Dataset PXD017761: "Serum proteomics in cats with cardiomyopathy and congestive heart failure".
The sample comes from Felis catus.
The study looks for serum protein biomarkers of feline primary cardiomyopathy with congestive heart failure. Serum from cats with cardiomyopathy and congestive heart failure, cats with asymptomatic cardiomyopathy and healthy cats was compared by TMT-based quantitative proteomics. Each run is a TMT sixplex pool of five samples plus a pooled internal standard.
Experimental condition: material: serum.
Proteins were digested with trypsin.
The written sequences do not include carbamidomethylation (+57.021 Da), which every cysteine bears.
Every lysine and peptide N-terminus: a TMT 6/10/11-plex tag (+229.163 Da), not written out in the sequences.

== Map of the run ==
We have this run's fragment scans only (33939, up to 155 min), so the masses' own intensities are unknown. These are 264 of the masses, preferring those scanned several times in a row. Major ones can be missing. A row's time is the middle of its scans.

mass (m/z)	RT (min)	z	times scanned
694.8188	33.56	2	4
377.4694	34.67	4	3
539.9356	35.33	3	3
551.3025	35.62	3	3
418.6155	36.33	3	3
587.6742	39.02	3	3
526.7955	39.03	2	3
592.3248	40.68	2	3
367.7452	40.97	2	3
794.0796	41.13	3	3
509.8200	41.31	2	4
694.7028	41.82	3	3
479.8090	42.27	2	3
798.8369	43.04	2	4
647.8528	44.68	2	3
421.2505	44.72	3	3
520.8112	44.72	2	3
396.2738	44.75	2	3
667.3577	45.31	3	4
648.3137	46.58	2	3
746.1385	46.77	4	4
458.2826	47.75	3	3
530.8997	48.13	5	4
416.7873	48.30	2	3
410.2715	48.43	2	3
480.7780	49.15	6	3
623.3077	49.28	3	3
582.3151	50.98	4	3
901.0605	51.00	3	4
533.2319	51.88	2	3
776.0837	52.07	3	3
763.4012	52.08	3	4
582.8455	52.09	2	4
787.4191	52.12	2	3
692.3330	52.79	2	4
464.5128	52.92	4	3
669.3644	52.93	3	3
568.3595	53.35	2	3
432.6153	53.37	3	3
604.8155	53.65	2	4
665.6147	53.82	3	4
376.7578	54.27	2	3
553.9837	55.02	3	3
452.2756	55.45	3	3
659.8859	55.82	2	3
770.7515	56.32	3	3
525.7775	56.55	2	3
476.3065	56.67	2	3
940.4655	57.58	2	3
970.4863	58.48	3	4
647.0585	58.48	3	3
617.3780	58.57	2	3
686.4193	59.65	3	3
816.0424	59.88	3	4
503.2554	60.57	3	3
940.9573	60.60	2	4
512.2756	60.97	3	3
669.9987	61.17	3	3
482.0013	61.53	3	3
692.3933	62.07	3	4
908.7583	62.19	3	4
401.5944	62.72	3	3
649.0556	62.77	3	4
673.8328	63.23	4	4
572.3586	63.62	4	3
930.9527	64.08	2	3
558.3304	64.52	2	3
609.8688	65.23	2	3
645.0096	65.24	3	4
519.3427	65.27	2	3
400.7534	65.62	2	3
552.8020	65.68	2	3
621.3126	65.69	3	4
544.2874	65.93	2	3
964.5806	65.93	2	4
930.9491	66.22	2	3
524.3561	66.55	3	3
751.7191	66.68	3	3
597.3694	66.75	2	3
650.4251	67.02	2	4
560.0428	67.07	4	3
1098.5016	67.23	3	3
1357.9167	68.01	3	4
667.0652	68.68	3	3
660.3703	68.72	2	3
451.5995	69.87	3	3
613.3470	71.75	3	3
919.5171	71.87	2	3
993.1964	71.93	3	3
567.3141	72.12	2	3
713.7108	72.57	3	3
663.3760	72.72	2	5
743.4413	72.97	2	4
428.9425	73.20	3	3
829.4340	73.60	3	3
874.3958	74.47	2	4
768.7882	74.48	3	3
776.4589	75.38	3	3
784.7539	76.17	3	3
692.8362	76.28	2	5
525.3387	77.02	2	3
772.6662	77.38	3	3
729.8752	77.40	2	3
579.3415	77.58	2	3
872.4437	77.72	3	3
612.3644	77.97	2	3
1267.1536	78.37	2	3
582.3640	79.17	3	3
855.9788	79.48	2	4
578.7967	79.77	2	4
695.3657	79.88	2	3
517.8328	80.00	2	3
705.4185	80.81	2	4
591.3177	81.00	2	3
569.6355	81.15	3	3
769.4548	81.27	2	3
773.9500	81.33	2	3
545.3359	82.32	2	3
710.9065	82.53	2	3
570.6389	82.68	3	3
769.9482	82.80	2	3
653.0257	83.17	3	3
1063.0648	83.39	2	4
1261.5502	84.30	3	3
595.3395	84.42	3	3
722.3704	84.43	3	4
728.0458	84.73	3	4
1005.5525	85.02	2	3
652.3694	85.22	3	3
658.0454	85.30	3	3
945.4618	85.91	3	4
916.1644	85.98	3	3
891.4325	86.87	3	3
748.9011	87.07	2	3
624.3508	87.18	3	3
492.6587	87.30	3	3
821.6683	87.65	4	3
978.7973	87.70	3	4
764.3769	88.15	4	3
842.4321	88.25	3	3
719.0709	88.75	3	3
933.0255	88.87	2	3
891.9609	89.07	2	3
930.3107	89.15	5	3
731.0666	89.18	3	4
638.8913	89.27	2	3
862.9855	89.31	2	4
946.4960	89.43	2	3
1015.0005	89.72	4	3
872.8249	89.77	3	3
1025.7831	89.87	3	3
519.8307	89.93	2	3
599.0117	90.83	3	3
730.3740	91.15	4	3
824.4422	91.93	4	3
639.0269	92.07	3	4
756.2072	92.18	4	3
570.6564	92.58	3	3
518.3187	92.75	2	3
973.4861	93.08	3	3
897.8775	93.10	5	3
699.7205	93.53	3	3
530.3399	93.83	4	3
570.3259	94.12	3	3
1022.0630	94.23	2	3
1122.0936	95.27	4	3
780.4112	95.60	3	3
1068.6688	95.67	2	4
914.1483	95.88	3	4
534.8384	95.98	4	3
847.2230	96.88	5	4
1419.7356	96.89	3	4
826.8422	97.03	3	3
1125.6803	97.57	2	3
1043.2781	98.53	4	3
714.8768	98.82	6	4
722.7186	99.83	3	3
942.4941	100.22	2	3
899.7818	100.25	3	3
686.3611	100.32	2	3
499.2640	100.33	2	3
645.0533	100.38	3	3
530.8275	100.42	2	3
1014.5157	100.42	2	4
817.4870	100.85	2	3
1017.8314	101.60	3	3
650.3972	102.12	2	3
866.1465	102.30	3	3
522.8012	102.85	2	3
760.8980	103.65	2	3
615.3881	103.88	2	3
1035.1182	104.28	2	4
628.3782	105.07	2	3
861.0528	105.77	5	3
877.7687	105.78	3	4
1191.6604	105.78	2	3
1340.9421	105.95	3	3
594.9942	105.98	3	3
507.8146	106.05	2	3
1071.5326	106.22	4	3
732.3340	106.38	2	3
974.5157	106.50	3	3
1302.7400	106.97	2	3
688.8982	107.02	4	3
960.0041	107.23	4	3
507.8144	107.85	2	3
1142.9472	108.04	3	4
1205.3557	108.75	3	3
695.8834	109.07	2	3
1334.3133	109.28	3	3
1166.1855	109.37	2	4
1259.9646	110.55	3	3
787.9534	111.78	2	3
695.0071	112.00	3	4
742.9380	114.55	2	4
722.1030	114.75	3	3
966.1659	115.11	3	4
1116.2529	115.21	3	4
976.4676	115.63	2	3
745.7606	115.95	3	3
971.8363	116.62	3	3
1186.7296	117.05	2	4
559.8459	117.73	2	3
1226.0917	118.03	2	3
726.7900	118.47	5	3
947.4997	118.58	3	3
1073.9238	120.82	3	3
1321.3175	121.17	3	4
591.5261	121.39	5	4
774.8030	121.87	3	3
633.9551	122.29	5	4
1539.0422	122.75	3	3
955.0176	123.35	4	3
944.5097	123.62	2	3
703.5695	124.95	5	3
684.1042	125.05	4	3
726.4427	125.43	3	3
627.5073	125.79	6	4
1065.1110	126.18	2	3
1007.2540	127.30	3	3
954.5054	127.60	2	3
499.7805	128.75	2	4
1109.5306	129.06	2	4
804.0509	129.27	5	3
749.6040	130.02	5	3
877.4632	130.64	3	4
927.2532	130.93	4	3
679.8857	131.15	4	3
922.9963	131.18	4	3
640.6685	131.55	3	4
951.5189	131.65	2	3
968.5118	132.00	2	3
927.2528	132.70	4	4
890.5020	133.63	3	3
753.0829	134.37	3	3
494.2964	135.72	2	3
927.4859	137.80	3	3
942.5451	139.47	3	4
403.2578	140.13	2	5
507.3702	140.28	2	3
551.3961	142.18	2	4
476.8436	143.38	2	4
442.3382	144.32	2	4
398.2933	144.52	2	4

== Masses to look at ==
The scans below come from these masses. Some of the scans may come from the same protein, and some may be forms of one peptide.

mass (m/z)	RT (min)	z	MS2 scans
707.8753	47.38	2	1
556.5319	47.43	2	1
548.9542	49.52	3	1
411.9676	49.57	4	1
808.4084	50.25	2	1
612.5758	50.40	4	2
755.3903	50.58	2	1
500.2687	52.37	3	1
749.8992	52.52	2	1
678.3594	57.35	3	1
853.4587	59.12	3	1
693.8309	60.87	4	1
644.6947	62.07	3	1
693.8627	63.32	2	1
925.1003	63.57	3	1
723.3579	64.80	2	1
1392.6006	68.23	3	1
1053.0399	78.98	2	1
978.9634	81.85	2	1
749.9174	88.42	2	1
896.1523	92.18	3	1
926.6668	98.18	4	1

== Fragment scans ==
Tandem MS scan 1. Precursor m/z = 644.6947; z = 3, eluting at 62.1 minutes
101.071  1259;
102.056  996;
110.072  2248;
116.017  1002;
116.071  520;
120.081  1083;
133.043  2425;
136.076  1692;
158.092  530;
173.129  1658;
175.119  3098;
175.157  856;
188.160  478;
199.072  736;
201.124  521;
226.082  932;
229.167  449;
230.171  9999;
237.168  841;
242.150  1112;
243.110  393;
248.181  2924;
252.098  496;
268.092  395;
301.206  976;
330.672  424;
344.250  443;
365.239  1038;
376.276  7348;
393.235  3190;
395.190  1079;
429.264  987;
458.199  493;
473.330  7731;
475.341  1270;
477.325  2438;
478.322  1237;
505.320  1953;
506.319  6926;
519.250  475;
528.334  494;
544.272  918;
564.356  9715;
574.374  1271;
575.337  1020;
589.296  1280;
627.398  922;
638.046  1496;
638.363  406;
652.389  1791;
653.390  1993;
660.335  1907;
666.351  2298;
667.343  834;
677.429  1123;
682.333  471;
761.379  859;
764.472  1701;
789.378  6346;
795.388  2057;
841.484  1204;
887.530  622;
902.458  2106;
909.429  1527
Hits:
1) AQCAELQGTVATPK: near certain, 99%
Protein: C-type lectin domain-containing protein (MBL2, A0ABI7Z8N3)
Assignments: 376.276 -> y1, 473.330 -> y2, 237.168 -> y2^2, 574.374 -> y3, 301.206 -> b1, 429.264 -> b2, 589.296 -> b3, 660.335 -> b4, 789.378 -> b5, 902.458 -> b6, 627.398 -> y4-H2O, 761.379 -> a5, 101.071 -> imm(Q), 102.056 -> imm(E), 133.043 -> imm(C(cam)), 230.171 -> intact tag

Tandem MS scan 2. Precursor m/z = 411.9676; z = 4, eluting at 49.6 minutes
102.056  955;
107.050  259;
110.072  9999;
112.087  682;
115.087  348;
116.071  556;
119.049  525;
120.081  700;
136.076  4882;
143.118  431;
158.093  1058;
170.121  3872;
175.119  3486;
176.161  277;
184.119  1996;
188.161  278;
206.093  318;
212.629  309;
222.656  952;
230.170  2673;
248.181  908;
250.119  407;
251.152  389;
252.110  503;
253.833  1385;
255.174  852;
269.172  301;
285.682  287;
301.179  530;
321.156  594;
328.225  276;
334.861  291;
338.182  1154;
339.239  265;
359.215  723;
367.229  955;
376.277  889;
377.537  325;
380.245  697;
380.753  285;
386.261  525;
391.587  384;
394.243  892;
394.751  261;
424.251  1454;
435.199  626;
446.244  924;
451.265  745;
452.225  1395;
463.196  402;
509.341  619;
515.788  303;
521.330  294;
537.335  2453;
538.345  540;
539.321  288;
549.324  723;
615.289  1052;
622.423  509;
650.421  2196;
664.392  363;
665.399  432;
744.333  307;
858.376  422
Hits:
1) HGLLHNEYNYR: near certain, 99%
Protein: Sushi domain-containing protein (A0ABI7ZLC8)
Assignments: 175.119 -> y1, 338.182 -> y2, 452.225 -> y3, 615.289 -> y4, 744.333 -> y5, 858.376 -> y6, 367.229 -> b1, 184.119 -> b1^2, 424.251 -> b2, 212.629 -> b2^2, 537.335 -> b3, 269.172 -> b3^2, 650.421 -> b4, 394.243 -> b5^2, 451.265 -> b6^2, 301.179 -> b6^3, 515.788 -> b7^2, 158.093 -> y1-NH3, 321.156 -> y2-NH3, 435.199 -> y3-NH3, 509.341 -> a3, 622.423 -> a4, 251.152 -> internal LH, 252.110 -> internal HN, 102.056 -> imm(E), 110.072 -> imm(H), 112.087 -> imm(R-NH3), 136.076 -> imm(Y), 230.170 -> intact tag

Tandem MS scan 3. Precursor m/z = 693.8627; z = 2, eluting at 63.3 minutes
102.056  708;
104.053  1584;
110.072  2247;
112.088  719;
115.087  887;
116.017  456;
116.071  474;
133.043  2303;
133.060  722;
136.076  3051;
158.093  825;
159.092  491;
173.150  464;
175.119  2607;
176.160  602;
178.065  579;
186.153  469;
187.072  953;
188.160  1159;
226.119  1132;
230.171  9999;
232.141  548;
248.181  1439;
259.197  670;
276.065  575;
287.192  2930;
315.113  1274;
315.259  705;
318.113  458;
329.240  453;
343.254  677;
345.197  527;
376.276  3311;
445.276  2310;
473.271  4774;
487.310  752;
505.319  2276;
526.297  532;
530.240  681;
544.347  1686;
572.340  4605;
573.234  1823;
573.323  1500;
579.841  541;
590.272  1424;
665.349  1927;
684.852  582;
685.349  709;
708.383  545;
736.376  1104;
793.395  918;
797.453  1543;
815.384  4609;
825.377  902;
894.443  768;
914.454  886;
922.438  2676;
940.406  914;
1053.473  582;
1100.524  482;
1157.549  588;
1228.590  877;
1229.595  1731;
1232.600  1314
Hits:
1) GWVPQPGCTR: near certain, 99%
Protein: Sushi domain-containing protein (CFH, A0ABI7ZF47)
Assignments: 175.119 -> y1, 590.272 -> y5, 815.384 -> y7, 914.454 -> y8, 1100.524 -> y9, 287.192 -> b1, 473.271 -> b2, 572.340 -> b3, 797.453 -> b5, 158.093 -> y1-NH3, 259.197 -> a1, 445.276 -> a2, 544.347 -> a3, 684.852 -> prec-H2O^2, 685.349 -> prec-NH3^2, 315.113 -> internal PGC, 112.088 -> imm(R-NH3), 133.043 -> imm(C(cam)), 159.092 -> imm(W), 230.171 -> intact tag

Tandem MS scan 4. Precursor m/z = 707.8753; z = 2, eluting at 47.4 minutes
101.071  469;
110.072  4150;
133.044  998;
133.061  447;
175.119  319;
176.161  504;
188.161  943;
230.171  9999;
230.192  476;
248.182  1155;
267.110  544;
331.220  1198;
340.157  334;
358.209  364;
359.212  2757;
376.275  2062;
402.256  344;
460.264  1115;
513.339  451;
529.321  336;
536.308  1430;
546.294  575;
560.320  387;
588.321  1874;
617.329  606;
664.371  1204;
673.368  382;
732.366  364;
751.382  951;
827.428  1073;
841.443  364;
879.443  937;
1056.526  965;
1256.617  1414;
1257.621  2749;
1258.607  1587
Hits:
1) ETQYQCK: near certain, 99%
Protein: Sushi domain-containing protein (CFH, A0ABI7ZF47)
Assignments: 376.275 -> y1, 536.308 -> y2, 664.371 -> y3, 827.428 -> y4, 1056.526 -> y6, 359.212 -> b1, 460.264 -> b2, 588.321 -> b3, 751.382 -> b4, 879.443 -> b5, 331.220 -> a1, 560.320 -> a3, 101.071 -> imm(Q), 133.044 -> imm(C(cam)), 230.171 -> intact tag

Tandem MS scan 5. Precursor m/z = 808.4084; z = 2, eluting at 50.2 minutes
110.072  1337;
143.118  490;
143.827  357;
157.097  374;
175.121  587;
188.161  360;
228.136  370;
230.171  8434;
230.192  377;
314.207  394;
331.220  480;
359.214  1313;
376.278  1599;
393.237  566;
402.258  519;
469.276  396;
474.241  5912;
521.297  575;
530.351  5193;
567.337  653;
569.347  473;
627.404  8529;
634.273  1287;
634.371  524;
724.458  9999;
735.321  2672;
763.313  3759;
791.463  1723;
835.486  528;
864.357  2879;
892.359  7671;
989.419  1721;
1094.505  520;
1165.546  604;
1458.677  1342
Hits:
1) EDCEEPPPGK: near certain, 99%
Protein: Sushi domain-containing protein (CFH, A0ABI7ZF47)
Assignments: 376.278 -> y1, 530.351 -> y3, 627.404 -> y4, 724.458 -> y5, 359.214 -> b1, 474.241 -> b2, 634.273 -> b3, 763.313 -> b4, 892.359 -> b5, 989.419 -> b6, 835.486 -> y6-H2O, 331.220 -> a1, 735.321 -> a4, 230.171 -> intact tag

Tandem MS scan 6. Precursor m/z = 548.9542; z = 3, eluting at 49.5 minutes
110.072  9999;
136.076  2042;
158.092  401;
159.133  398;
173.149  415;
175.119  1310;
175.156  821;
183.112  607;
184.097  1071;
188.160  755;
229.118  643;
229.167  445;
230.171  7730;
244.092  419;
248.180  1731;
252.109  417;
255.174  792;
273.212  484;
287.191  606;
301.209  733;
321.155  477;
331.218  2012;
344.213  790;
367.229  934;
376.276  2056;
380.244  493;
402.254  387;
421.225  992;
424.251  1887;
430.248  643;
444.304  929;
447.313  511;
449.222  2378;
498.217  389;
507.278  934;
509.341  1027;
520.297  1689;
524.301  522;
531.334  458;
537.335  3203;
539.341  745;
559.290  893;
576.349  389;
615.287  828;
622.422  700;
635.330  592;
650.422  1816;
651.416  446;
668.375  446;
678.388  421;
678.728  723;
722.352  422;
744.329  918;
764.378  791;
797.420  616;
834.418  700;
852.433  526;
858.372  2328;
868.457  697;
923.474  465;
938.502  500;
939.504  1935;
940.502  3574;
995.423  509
Same neutral mass as scan 2, in a different charge state and at about the same time. The peaks in common include scan 2's b1, b2, b3, b4, y1, y4, y5 and y6.
Hits:
1) HGLLHNEYNYR: near certain, 99%
Protein: Sushi domain-containing protein (A0ABI7ZLC8)
Assignments: 175.119 -> y1, 615.287 -> y4, 744.329 -> y5, 858.372 -> y6, 995.423 -> y7, 498.217 -> y7^2, 367.229 -> b1, 424.251 -> b2, 537.335 -> b3, 650.422 -> b4, 158.092 -> y1-NH3, 321.155 -> y2-NH3, 507.278 -> b7-NH3^2, 509.341 -> a3, 622.422 -> a4, 110.072 -> imm(H), 136.076 -> imm(Y), 230.171 -> intact tag

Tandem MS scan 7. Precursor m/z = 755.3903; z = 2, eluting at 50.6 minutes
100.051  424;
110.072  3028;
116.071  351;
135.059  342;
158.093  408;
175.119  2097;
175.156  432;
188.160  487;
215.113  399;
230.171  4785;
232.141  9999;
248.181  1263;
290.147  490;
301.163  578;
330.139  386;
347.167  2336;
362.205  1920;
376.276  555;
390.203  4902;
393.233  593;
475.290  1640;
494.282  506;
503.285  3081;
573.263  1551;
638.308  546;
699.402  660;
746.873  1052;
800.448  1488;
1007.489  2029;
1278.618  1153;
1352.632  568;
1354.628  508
Hits:
1) CLPVTHPEN[Deamidated]GR: near certain, 99%
Protein: Sushi domain-containing protein (CFH, A0ABI7ZF47)
Assignments: 175.119 -> y1, 232.141 -> y2, 347.167 -> y3, 573.263 -> y5, 1007.489 -> y9, 390.203 -> b1, 503.285 -> b2, 699.402 -> b4, 800.448 -> b5, 1278.618 -> b9, 158.093 -> y1-NH3, 215.113 -> y2-NH3, 330.139 -> y3-NH3, 362.205 -> a1, 475.290 -> a2, 746.873 -> prec-NH3^2, 110.072 -> imm(H), 230.171 -> intact tag

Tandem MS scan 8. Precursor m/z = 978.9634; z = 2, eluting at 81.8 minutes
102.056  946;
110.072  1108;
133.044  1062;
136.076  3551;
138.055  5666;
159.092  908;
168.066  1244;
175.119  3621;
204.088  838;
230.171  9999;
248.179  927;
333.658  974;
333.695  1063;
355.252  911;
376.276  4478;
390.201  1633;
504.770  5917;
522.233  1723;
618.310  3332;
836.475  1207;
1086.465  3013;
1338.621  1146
Hits:
1) CLDVCIISEDSMER at M+1: very likely, 85%
Protein: Sushi domain-containing protein (CFH, A0ABI7ZF47)
Assignments: 175.119 -> y1, 522.233 -> y4, 390.201 -> b1, 618.310 -> b3, 102.056 -> imm(E), 133.044 -> imm(C(cam)), 230.171 -> intact tag

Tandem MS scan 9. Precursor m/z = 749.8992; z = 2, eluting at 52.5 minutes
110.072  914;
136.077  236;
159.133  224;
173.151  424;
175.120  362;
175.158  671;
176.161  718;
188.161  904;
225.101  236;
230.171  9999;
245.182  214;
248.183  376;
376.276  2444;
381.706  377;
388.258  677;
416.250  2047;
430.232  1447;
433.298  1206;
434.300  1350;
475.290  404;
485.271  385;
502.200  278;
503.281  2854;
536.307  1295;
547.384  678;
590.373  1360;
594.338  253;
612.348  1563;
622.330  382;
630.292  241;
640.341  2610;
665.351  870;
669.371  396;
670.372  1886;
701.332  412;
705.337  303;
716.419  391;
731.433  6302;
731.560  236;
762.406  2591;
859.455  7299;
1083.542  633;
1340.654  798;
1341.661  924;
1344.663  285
Hits:
1) WSHPPECK: near certain, 99%
Protein: Sushi domain-containing protein (CFH, A0ABI7ZF47)
Assignments: 376.276 -> y1, 536.307 -> y2, 665.351 -> y3, 762.406 -> y4, 381.706 -> y4^2, 859.455 -> y5, 430.232 -> y5^2, 1083.542 -> y7, 416.250 -> b1, 503.281 -> b2, 640.341 -> b3, 485.271 -> b2-H2O, 622.330 -> b3-H2O, 388.258 -> a1, 475.290 -> a2, 612.348 -> a3, 225.101 -> internal SH, 110.072 -> imm(H), 230.171 -> intact tag

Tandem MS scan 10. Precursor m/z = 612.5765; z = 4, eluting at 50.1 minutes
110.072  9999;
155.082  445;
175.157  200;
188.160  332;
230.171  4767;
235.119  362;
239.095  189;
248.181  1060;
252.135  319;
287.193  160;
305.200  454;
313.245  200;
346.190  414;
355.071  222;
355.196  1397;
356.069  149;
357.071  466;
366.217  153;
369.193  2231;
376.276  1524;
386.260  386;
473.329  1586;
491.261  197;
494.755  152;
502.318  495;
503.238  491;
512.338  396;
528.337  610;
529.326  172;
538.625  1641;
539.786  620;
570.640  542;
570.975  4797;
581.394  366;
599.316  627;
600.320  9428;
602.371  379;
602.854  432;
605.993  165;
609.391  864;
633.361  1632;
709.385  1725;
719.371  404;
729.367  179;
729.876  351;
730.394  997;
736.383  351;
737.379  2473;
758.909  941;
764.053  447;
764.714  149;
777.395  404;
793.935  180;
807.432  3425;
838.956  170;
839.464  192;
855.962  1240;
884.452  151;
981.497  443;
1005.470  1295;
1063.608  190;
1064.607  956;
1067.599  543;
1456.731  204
Hits:
1) TCSAIACGIPGRDGRDGPK at M+1: long shot, 35%
Protein: C-type lectin domain-containing protein (MBL2, A0ABI7Z8N3), if the peptide is right
Assignments: 376.276 -> y1, 473.329 -> y2, 807.432 -> y13^2, 538.625 -> y13^3, 737.379 -> b12^2, 512.338 -> y3-H2O, 1456.731 -> b12-NH3, 230.171 -> intact tag

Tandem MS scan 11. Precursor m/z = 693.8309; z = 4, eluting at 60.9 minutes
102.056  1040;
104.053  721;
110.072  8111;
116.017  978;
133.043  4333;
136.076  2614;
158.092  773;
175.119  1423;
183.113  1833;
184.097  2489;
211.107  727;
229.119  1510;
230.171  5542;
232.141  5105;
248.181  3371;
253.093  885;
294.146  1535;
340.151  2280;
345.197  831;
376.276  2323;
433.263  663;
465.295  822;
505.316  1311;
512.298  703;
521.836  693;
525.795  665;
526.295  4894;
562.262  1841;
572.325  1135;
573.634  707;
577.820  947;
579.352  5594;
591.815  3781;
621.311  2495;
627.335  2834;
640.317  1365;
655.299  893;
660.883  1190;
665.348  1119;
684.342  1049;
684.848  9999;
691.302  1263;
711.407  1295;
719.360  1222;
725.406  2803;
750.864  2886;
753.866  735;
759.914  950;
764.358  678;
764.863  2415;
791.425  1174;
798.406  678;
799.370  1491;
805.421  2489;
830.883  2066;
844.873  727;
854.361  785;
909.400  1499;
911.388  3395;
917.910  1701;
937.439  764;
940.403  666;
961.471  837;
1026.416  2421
Hits:
1) LNDKLDYECHDGYESQDGR: near certain, 99%
Protein: Sushi domain-containing protein (CFH, A0ABI7ZF47)
Assignments: 175.119 -> y1, 232.141 -> y2, 562.262 -> y5, 691.302 -> y6, 854.361 -> y7, 911.388 -> y8, 1026.416 -> y9, 572.325 -> b3, 465.295 -> b4^2, 521.836 -> b5^2, 579.352 -> b6^2, 660.883 -> b7^2, 725.406 -> b8^2, 805.421 -> b9^2, 621.311 -> b11^3, 640.317 -> b12^3, 158.092 -> y1-NH3, 102.056 -> imm(E), 110.072 -> imm(H), 133.043 -> imm(C(cam)), 136.076 -> imm(Y), 230.171 -> intact tag

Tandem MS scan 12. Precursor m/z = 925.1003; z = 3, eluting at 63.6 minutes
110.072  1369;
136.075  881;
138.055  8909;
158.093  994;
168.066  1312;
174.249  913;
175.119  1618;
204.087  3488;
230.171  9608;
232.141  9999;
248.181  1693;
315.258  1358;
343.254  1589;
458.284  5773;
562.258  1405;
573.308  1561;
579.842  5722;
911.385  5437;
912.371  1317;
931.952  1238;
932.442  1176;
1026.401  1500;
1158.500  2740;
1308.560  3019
Relative to scan 11, this peptide measures about 0.98 Da heavier. Shared peaks include that scan's y1, y2, y5 and y8. Shifted by that mass, divided by the ion's charge: that scan's b3 to 573.308, b6^2 to 579.842.
Hits:
1) LN[Deamidated]DKLDYECHDGYESQDGR: near certain, 99%
Protein: Sushi domain-containing protein (CFH, A0ABI7ZF47)
Assignments: 175.119 -> y1, 232.141 -> y2, 562.258 -> y5, 911.385 -> y8, 1158.500 -> y17^2, 343.254 -> b1, 458.284 -> b2, 573.308 -> b3, 579.842 -> b6^2, 931.952 -> b11^2, 158.093 -> y1-NH3, 315.258 -> a1, 110.072 -> imm(H), 136.075 -> imm(Y), 230.171 -> intact tag

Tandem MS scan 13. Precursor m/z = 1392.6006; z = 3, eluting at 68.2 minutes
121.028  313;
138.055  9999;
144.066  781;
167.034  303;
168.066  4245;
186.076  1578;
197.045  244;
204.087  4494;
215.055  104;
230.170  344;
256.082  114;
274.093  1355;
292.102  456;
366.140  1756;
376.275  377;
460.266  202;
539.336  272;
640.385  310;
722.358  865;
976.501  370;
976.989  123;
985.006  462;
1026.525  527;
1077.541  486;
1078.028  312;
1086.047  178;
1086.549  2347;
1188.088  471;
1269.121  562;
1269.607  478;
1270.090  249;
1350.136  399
Hits:
1) TEFDHNEN[Glycan:HexNAc4Hex5NeuAc2]ITYK at M+2: very likely, 90%
Protein: a variant or close relative of Sushi domain-containing protein (CFH, A0ABI7ZF47)
Assignments: 376.275 -> y1, 539.336 -> y2, 640.385 -> y3, 460.266 -> b2, 722.358 -> b4, 138.055 -> HexNAc fragment, 144.066 -> HexNAc fragment, 168.066 -> HexNAc-2H2O, 186.076 -> HexNAc-H2O, 204.087 -> HexNAc, 274.093 -> NeuAc-H2O, 292.102 -> NeuAc, 366.140 -> HexHexNAc, 985.006 -> Y0^2, 1086.549 -> Y1^2, 1188.088 -> Y2^2, 1269.121 -> Y3^2, 1350.136 -> Y4^2, 230.170 -> intact tag

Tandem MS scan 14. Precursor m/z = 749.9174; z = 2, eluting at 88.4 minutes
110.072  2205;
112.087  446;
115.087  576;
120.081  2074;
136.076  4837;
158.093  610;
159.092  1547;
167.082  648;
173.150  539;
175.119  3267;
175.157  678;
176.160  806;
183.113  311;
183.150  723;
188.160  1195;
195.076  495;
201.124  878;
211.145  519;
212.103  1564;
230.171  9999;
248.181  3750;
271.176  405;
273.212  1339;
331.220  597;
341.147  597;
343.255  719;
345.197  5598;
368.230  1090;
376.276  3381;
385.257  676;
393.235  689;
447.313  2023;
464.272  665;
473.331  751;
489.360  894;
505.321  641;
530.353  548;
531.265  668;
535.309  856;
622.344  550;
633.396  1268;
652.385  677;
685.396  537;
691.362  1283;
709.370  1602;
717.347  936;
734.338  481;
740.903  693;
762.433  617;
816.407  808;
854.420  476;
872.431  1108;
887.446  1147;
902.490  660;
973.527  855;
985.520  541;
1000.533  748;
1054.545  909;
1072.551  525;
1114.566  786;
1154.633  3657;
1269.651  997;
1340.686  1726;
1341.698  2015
Hits:
1) N[Deamidated]GEWVALNPLR: near certain, 99%
Protein: Sushi domain-containing protein (CFH, A0ABI7ZF47)
Assignments: 175.119 -> y1, 385.257 -> y3, 1154.633 -> y10, 345.197 -> b1, 531.265 -> b3, 717.347 -> b4, 816.407 -> b5, 887.446 -> b6, 1000.533 -> b7, 1114.566 -> b8, 158.093 -> y1-NH3, 271.176 -> y2-NH3, 368.230 -> y3-NH3, 740.903 -> prec-H2O^2, 112.087 -> imm(R-NH3), 159.092 -> imm(W), 230.171 -> intact tag

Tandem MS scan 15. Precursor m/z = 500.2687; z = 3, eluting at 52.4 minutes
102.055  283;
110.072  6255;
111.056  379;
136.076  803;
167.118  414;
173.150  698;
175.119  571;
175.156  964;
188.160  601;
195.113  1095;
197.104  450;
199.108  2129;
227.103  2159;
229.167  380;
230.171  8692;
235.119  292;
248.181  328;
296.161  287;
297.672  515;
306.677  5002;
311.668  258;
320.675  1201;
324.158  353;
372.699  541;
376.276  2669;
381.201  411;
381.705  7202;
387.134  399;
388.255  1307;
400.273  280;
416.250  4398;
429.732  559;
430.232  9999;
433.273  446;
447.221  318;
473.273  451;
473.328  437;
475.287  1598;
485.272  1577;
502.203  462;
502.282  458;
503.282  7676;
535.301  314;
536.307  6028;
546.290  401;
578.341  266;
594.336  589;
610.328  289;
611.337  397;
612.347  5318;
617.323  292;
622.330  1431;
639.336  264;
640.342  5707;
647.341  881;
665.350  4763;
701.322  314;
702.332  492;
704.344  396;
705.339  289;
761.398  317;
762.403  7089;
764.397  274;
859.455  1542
The same neutral mass as scan 9, in a different charge state and at about the same time. Recurring here: scan 9's b3, y1, y2, y3, y4, y4^2, y5 and y5^2.
Hits:
1) WSHPPECK: near certain, 99%
Protein: Sushi domain-containing protein (CFH, A0ABI7ZF47)
Assignments: 376.276 -> y1, 536.307 -> y2, 665.350 -> y3, 762.403 -> y4, 381.705 -> y4^2, 859.455 -> y5, 430.232 -> y5^2, 416.250 -> b1, 503.282 -> b2, 640.342 -> b3, 320.675 -> b3^2, 647.341 -> y3-H2O, 372.699 -> y4-H2O^2, 485.272 -> b2-H2O, 622.330 -> b3-H2O, 311.668 -> b3-H2O^2, 388.255 -> a1, 475.287 -> a2, 612.347 -> a3, 167.118 -> internal PP-CO, 195.113 -> internal PP, 199.108 -> internal PE-CO, 227.103 -> internal PE, 235.119 -> internal HP, 324.158 -> internal PPE, 387.134 -> internal PEC, 102.055 -> imm(E), 110.072 -> imm(H), 230.171 -> intact tag

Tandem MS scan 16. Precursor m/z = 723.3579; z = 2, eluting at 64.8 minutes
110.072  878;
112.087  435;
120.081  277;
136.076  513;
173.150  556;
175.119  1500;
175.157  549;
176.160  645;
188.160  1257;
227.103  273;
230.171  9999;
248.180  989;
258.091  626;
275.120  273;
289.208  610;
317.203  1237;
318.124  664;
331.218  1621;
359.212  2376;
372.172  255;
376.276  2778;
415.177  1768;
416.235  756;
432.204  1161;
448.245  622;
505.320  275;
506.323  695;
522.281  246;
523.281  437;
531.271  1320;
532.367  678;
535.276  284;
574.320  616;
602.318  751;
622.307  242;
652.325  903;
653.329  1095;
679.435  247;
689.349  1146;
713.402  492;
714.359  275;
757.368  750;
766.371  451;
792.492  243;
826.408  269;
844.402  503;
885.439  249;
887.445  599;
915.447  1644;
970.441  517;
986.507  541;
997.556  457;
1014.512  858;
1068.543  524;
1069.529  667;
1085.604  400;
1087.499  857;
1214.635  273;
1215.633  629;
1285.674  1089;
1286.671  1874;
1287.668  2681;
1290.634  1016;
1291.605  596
Hits:
1) EGWSPEVPCR: near certain, 99%
Protein: Sushi domain-containing protein (CFH, A0ABI7ZF47)
Assignments: 175.119 -> y1, 432.204 -> y3, 531.271 -> y4, 757.368 -> y6, 844.402 -> y7, 1087.499 -> y9, 359.212 -> b1, 416.235 -> b2, 602.318 -> b3, 689.349 -> b4, 915.447 -> b6, 1014.512 -> b7, 318.124 -> y2-NH3, 415.177 -> y3-NH3, 331.218 -> a1, 574.320 -> a3, 887.445 -> a6, 714.359 -> prec-H2O^2, 112.087 -> imm(R-NH3), 230.171 -> intact tag

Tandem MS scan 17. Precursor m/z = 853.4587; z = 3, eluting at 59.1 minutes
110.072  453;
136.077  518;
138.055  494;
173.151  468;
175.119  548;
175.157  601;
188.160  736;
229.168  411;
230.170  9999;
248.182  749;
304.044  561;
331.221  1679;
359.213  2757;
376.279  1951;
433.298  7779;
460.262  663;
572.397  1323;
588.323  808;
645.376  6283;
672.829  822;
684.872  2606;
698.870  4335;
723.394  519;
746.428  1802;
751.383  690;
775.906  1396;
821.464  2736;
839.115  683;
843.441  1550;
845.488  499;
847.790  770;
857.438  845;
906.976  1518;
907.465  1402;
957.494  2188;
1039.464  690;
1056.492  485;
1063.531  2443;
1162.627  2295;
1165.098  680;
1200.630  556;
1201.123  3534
Relative to scan 4, this peptide measures about 1143.62 Da heavier. Shared peaks include that scan's b1, b2, b3, b4 and y1.
Hits:
1) ETQYQCKPGYVTPDGK: near certain, 99%
Protein: Sushi domain-containing protein (CFH, A0ABI7ZF47)
Assignments: 376.279 -> y1, 433.298 -> y2, 645.376 -> y4, 746.428 -> y5, 845.488 -> y6, 1162.627 -> y9, 359.213 -> b1, 460.262 -> b2, 588.323 -> b3, 751.383 -> b4, 1039.464 -> b6, 698.870 -> b7^2, 775.906 -> b9^2, 857.438 -> b10^2, 906.976 -> b11^2, 957.494 -> b12^2, 1063.531 -> b14^2, 331.221 -> a1, 847.790 -> prec-NH3^3, 136.077 -> imm(Y), 230.170 -> intact tag

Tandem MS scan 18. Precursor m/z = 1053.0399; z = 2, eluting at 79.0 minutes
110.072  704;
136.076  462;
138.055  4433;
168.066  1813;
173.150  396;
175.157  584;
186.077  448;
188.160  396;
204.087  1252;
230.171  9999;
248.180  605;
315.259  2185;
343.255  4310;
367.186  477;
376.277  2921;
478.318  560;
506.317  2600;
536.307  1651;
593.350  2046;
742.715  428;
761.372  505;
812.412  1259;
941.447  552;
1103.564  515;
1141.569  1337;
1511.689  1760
Hits:
1) LYSPTGDTVEFECK at M+1: near certain, 99%
Protein: Sushi domain-containing protein (CFH, A0ABI7ZF47)
Assignments: 376.277 -> y1, 536.307 -> y2, 812.412 -> y4, 941.447 -> y5, 1141.569 -> y7, 343.255 -> b1, 506.317 -> b2, 593.350 -> b3, 315.259 -> a1, 478.318 -> a2, 136.076 -> imm(Y), 230.171 -> intact tag

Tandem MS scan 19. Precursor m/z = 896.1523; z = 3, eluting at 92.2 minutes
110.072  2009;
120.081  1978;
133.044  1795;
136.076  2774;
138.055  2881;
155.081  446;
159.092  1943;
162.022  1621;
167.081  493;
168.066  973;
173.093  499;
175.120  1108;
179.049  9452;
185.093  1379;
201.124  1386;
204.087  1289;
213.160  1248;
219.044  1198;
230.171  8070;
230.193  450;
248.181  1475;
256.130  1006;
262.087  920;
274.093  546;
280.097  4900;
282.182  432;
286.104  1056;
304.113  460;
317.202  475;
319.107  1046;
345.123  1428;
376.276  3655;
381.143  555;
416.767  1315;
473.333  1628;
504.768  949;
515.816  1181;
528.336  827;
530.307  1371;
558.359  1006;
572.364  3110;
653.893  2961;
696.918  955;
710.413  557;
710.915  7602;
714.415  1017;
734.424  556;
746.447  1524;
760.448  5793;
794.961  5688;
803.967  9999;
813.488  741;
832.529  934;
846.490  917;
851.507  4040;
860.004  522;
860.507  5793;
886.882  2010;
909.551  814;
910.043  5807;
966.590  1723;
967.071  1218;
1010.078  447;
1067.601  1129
Hits:
1) STGKPTLYNVSLVLSDTATTC: near certain, 99%
Protein: Ig-like domain-containing protein (A0ABI7X151)
Assignments: 179.049 -> y1, 280.097 -> y2, 381.143 -> y3, 317.202 -> b1, 832.529 -> b4, 416.767 -> b4^2, 515.816 -> b6^2, 572.364 -> b7^2, 653.893 -> b8^2, 710.915 -> b9^2, 760.448 -> b10^2, 803.967 -> b11^2, 860.507 -> b12^2, 910.043 -> b13^2, 966.590 -> b14^2, 1067.601 -> b16^2, 262.087 -> y2-H2O, 794.961 -> b11-H2O^2, 851.507 -> b12-H2O^2, 155.081 -> internal TA-H2O, 173.093 -> internal TA, 201.124 -> internal SL, 213.160 -> internal LV, 286.104 -> internal SDT-H2O, 304.113 -> internal SDT, 133.044 -> imm(C(cam)), 136.076 -> imm(Y), 230.171 -> intact tag

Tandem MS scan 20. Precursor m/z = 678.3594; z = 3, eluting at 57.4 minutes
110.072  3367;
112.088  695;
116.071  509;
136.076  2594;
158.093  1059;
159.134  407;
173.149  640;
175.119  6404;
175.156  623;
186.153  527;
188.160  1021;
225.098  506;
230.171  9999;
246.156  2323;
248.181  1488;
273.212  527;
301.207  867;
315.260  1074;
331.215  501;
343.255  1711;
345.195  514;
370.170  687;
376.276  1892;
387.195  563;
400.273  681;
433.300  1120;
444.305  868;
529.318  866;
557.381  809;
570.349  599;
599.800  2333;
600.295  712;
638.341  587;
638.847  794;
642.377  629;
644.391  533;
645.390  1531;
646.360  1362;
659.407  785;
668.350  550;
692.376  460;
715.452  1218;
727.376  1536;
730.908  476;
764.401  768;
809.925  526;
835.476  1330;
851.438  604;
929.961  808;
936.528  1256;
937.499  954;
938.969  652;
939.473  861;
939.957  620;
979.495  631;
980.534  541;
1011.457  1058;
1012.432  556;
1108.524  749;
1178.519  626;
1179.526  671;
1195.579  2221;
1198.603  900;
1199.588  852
Hits:
1) TIIYDNSNRPSGVPDR: very likely, 90%
Protein: Ig lambda variable (A0A291NH89)
Assignments: 175.119 -> y1, 387.195 -> y3, 727.376 -> y7, 1198.603 -> y11, 599.800 -> y11^2, 331.215 -> b1, 444.305 -> b2, 557.381 -> b3, 835.476 -> b5, 929.961 -> b15^2, 158.093 -> y1-NH3, 370.170 -> y3-NH3, 979.495 -> y9-H2O, 112.088 -> imm(R-NH3), 136.076 -> imm(Y), 230.171 -> intact tag

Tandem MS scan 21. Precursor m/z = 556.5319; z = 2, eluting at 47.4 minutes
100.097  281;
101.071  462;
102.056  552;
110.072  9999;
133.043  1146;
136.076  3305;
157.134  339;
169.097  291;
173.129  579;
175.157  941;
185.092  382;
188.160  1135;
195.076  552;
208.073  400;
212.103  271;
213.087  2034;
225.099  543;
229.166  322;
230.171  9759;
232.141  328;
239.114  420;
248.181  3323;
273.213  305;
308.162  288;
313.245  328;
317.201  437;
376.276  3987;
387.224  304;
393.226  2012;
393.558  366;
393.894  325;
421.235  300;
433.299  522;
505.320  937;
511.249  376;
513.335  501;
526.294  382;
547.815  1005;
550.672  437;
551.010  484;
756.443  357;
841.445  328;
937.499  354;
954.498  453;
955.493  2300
Hits: no confident match

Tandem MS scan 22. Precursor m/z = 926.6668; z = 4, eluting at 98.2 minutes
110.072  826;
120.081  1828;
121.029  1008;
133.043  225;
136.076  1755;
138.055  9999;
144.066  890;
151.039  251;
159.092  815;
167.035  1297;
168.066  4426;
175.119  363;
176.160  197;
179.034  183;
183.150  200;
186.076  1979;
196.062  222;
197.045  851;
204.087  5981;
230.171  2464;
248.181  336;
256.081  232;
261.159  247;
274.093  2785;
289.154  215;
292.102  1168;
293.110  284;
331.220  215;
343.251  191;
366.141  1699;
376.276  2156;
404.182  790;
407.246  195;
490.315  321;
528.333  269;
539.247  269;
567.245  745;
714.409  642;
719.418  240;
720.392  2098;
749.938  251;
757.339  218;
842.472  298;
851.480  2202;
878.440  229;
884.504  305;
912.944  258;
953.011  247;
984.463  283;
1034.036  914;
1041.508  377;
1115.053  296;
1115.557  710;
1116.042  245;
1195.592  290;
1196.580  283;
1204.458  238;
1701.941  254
Hits: no confident match

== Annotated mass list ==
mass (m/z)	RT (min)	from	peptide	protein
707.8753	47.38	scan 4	ETQYQCK	CFH
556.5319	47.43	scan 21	no label	-
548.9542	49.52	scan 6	HGLLHNEYNYR	Sushi domain-containing protein (A0ABI7ZLC8)
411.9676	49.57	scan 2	HGLLHNEYNYR	Sushi domain-containing protein (A0ABI7ZLC8)
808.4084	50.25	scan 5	EDCEEPPPGK	CFH
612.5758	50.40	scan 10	TCSAIACGIPGRDGRDGPK at M+1 (only a guess)	MBL2, if the peptide is right
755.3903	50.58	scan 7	CLPVTHPEN[Deamidated]GR	CFH
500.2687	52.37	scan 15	WSHPPECK	CFH
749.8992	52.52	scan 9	WSHPPECK	CFH
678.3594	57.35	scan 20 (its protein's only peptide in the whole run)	TIIYDNSNRPSGVPDR	Ig lambda variable (A0A291NH89) (rests on one peptide)
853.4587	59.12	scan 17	ETQYQCKPGYVTPDGK	CFH
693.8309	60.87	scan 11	LNDKLDYECHDGYESQDGR	CFH
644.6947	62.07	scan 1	AQCAELQGTVATPK	MBL2
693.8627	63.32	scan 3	GWVPQPGCTR	CFH
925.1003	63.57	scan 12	LN[Deamidated]DKLDYECHDGYESQDGR	CFH
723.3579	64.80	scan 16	EGWSPEVPCR	CFH
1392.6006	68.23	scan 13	TEFDHNEN[Glycan:HexNAc4Hex5NeuAc2]ITYK at M+2	a variant or close relative of CFH
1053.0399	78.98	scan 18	LYSPTGDTVEFECK at M+1	CFH
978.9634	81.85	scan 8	CLDVCIISEDSMER at M+1	CFH
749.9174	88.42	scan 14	N[Deamidated]GEWVALNPLR	CFH
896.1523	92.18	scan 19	STGKPTLYNVSLVLSDTATTC	Ig-like domain-containing protein (A0ABI7X151)
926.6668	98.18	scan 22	no label	-

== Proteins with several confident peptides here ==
- Scans 3, 4, 5, 7, 8, 9, 11, 12, 13, 14, 15, 16, 17 and 18: 12 peptides of Sushi domain-containing protein (CFH, A0ABI7ZF47) or of its close relatives.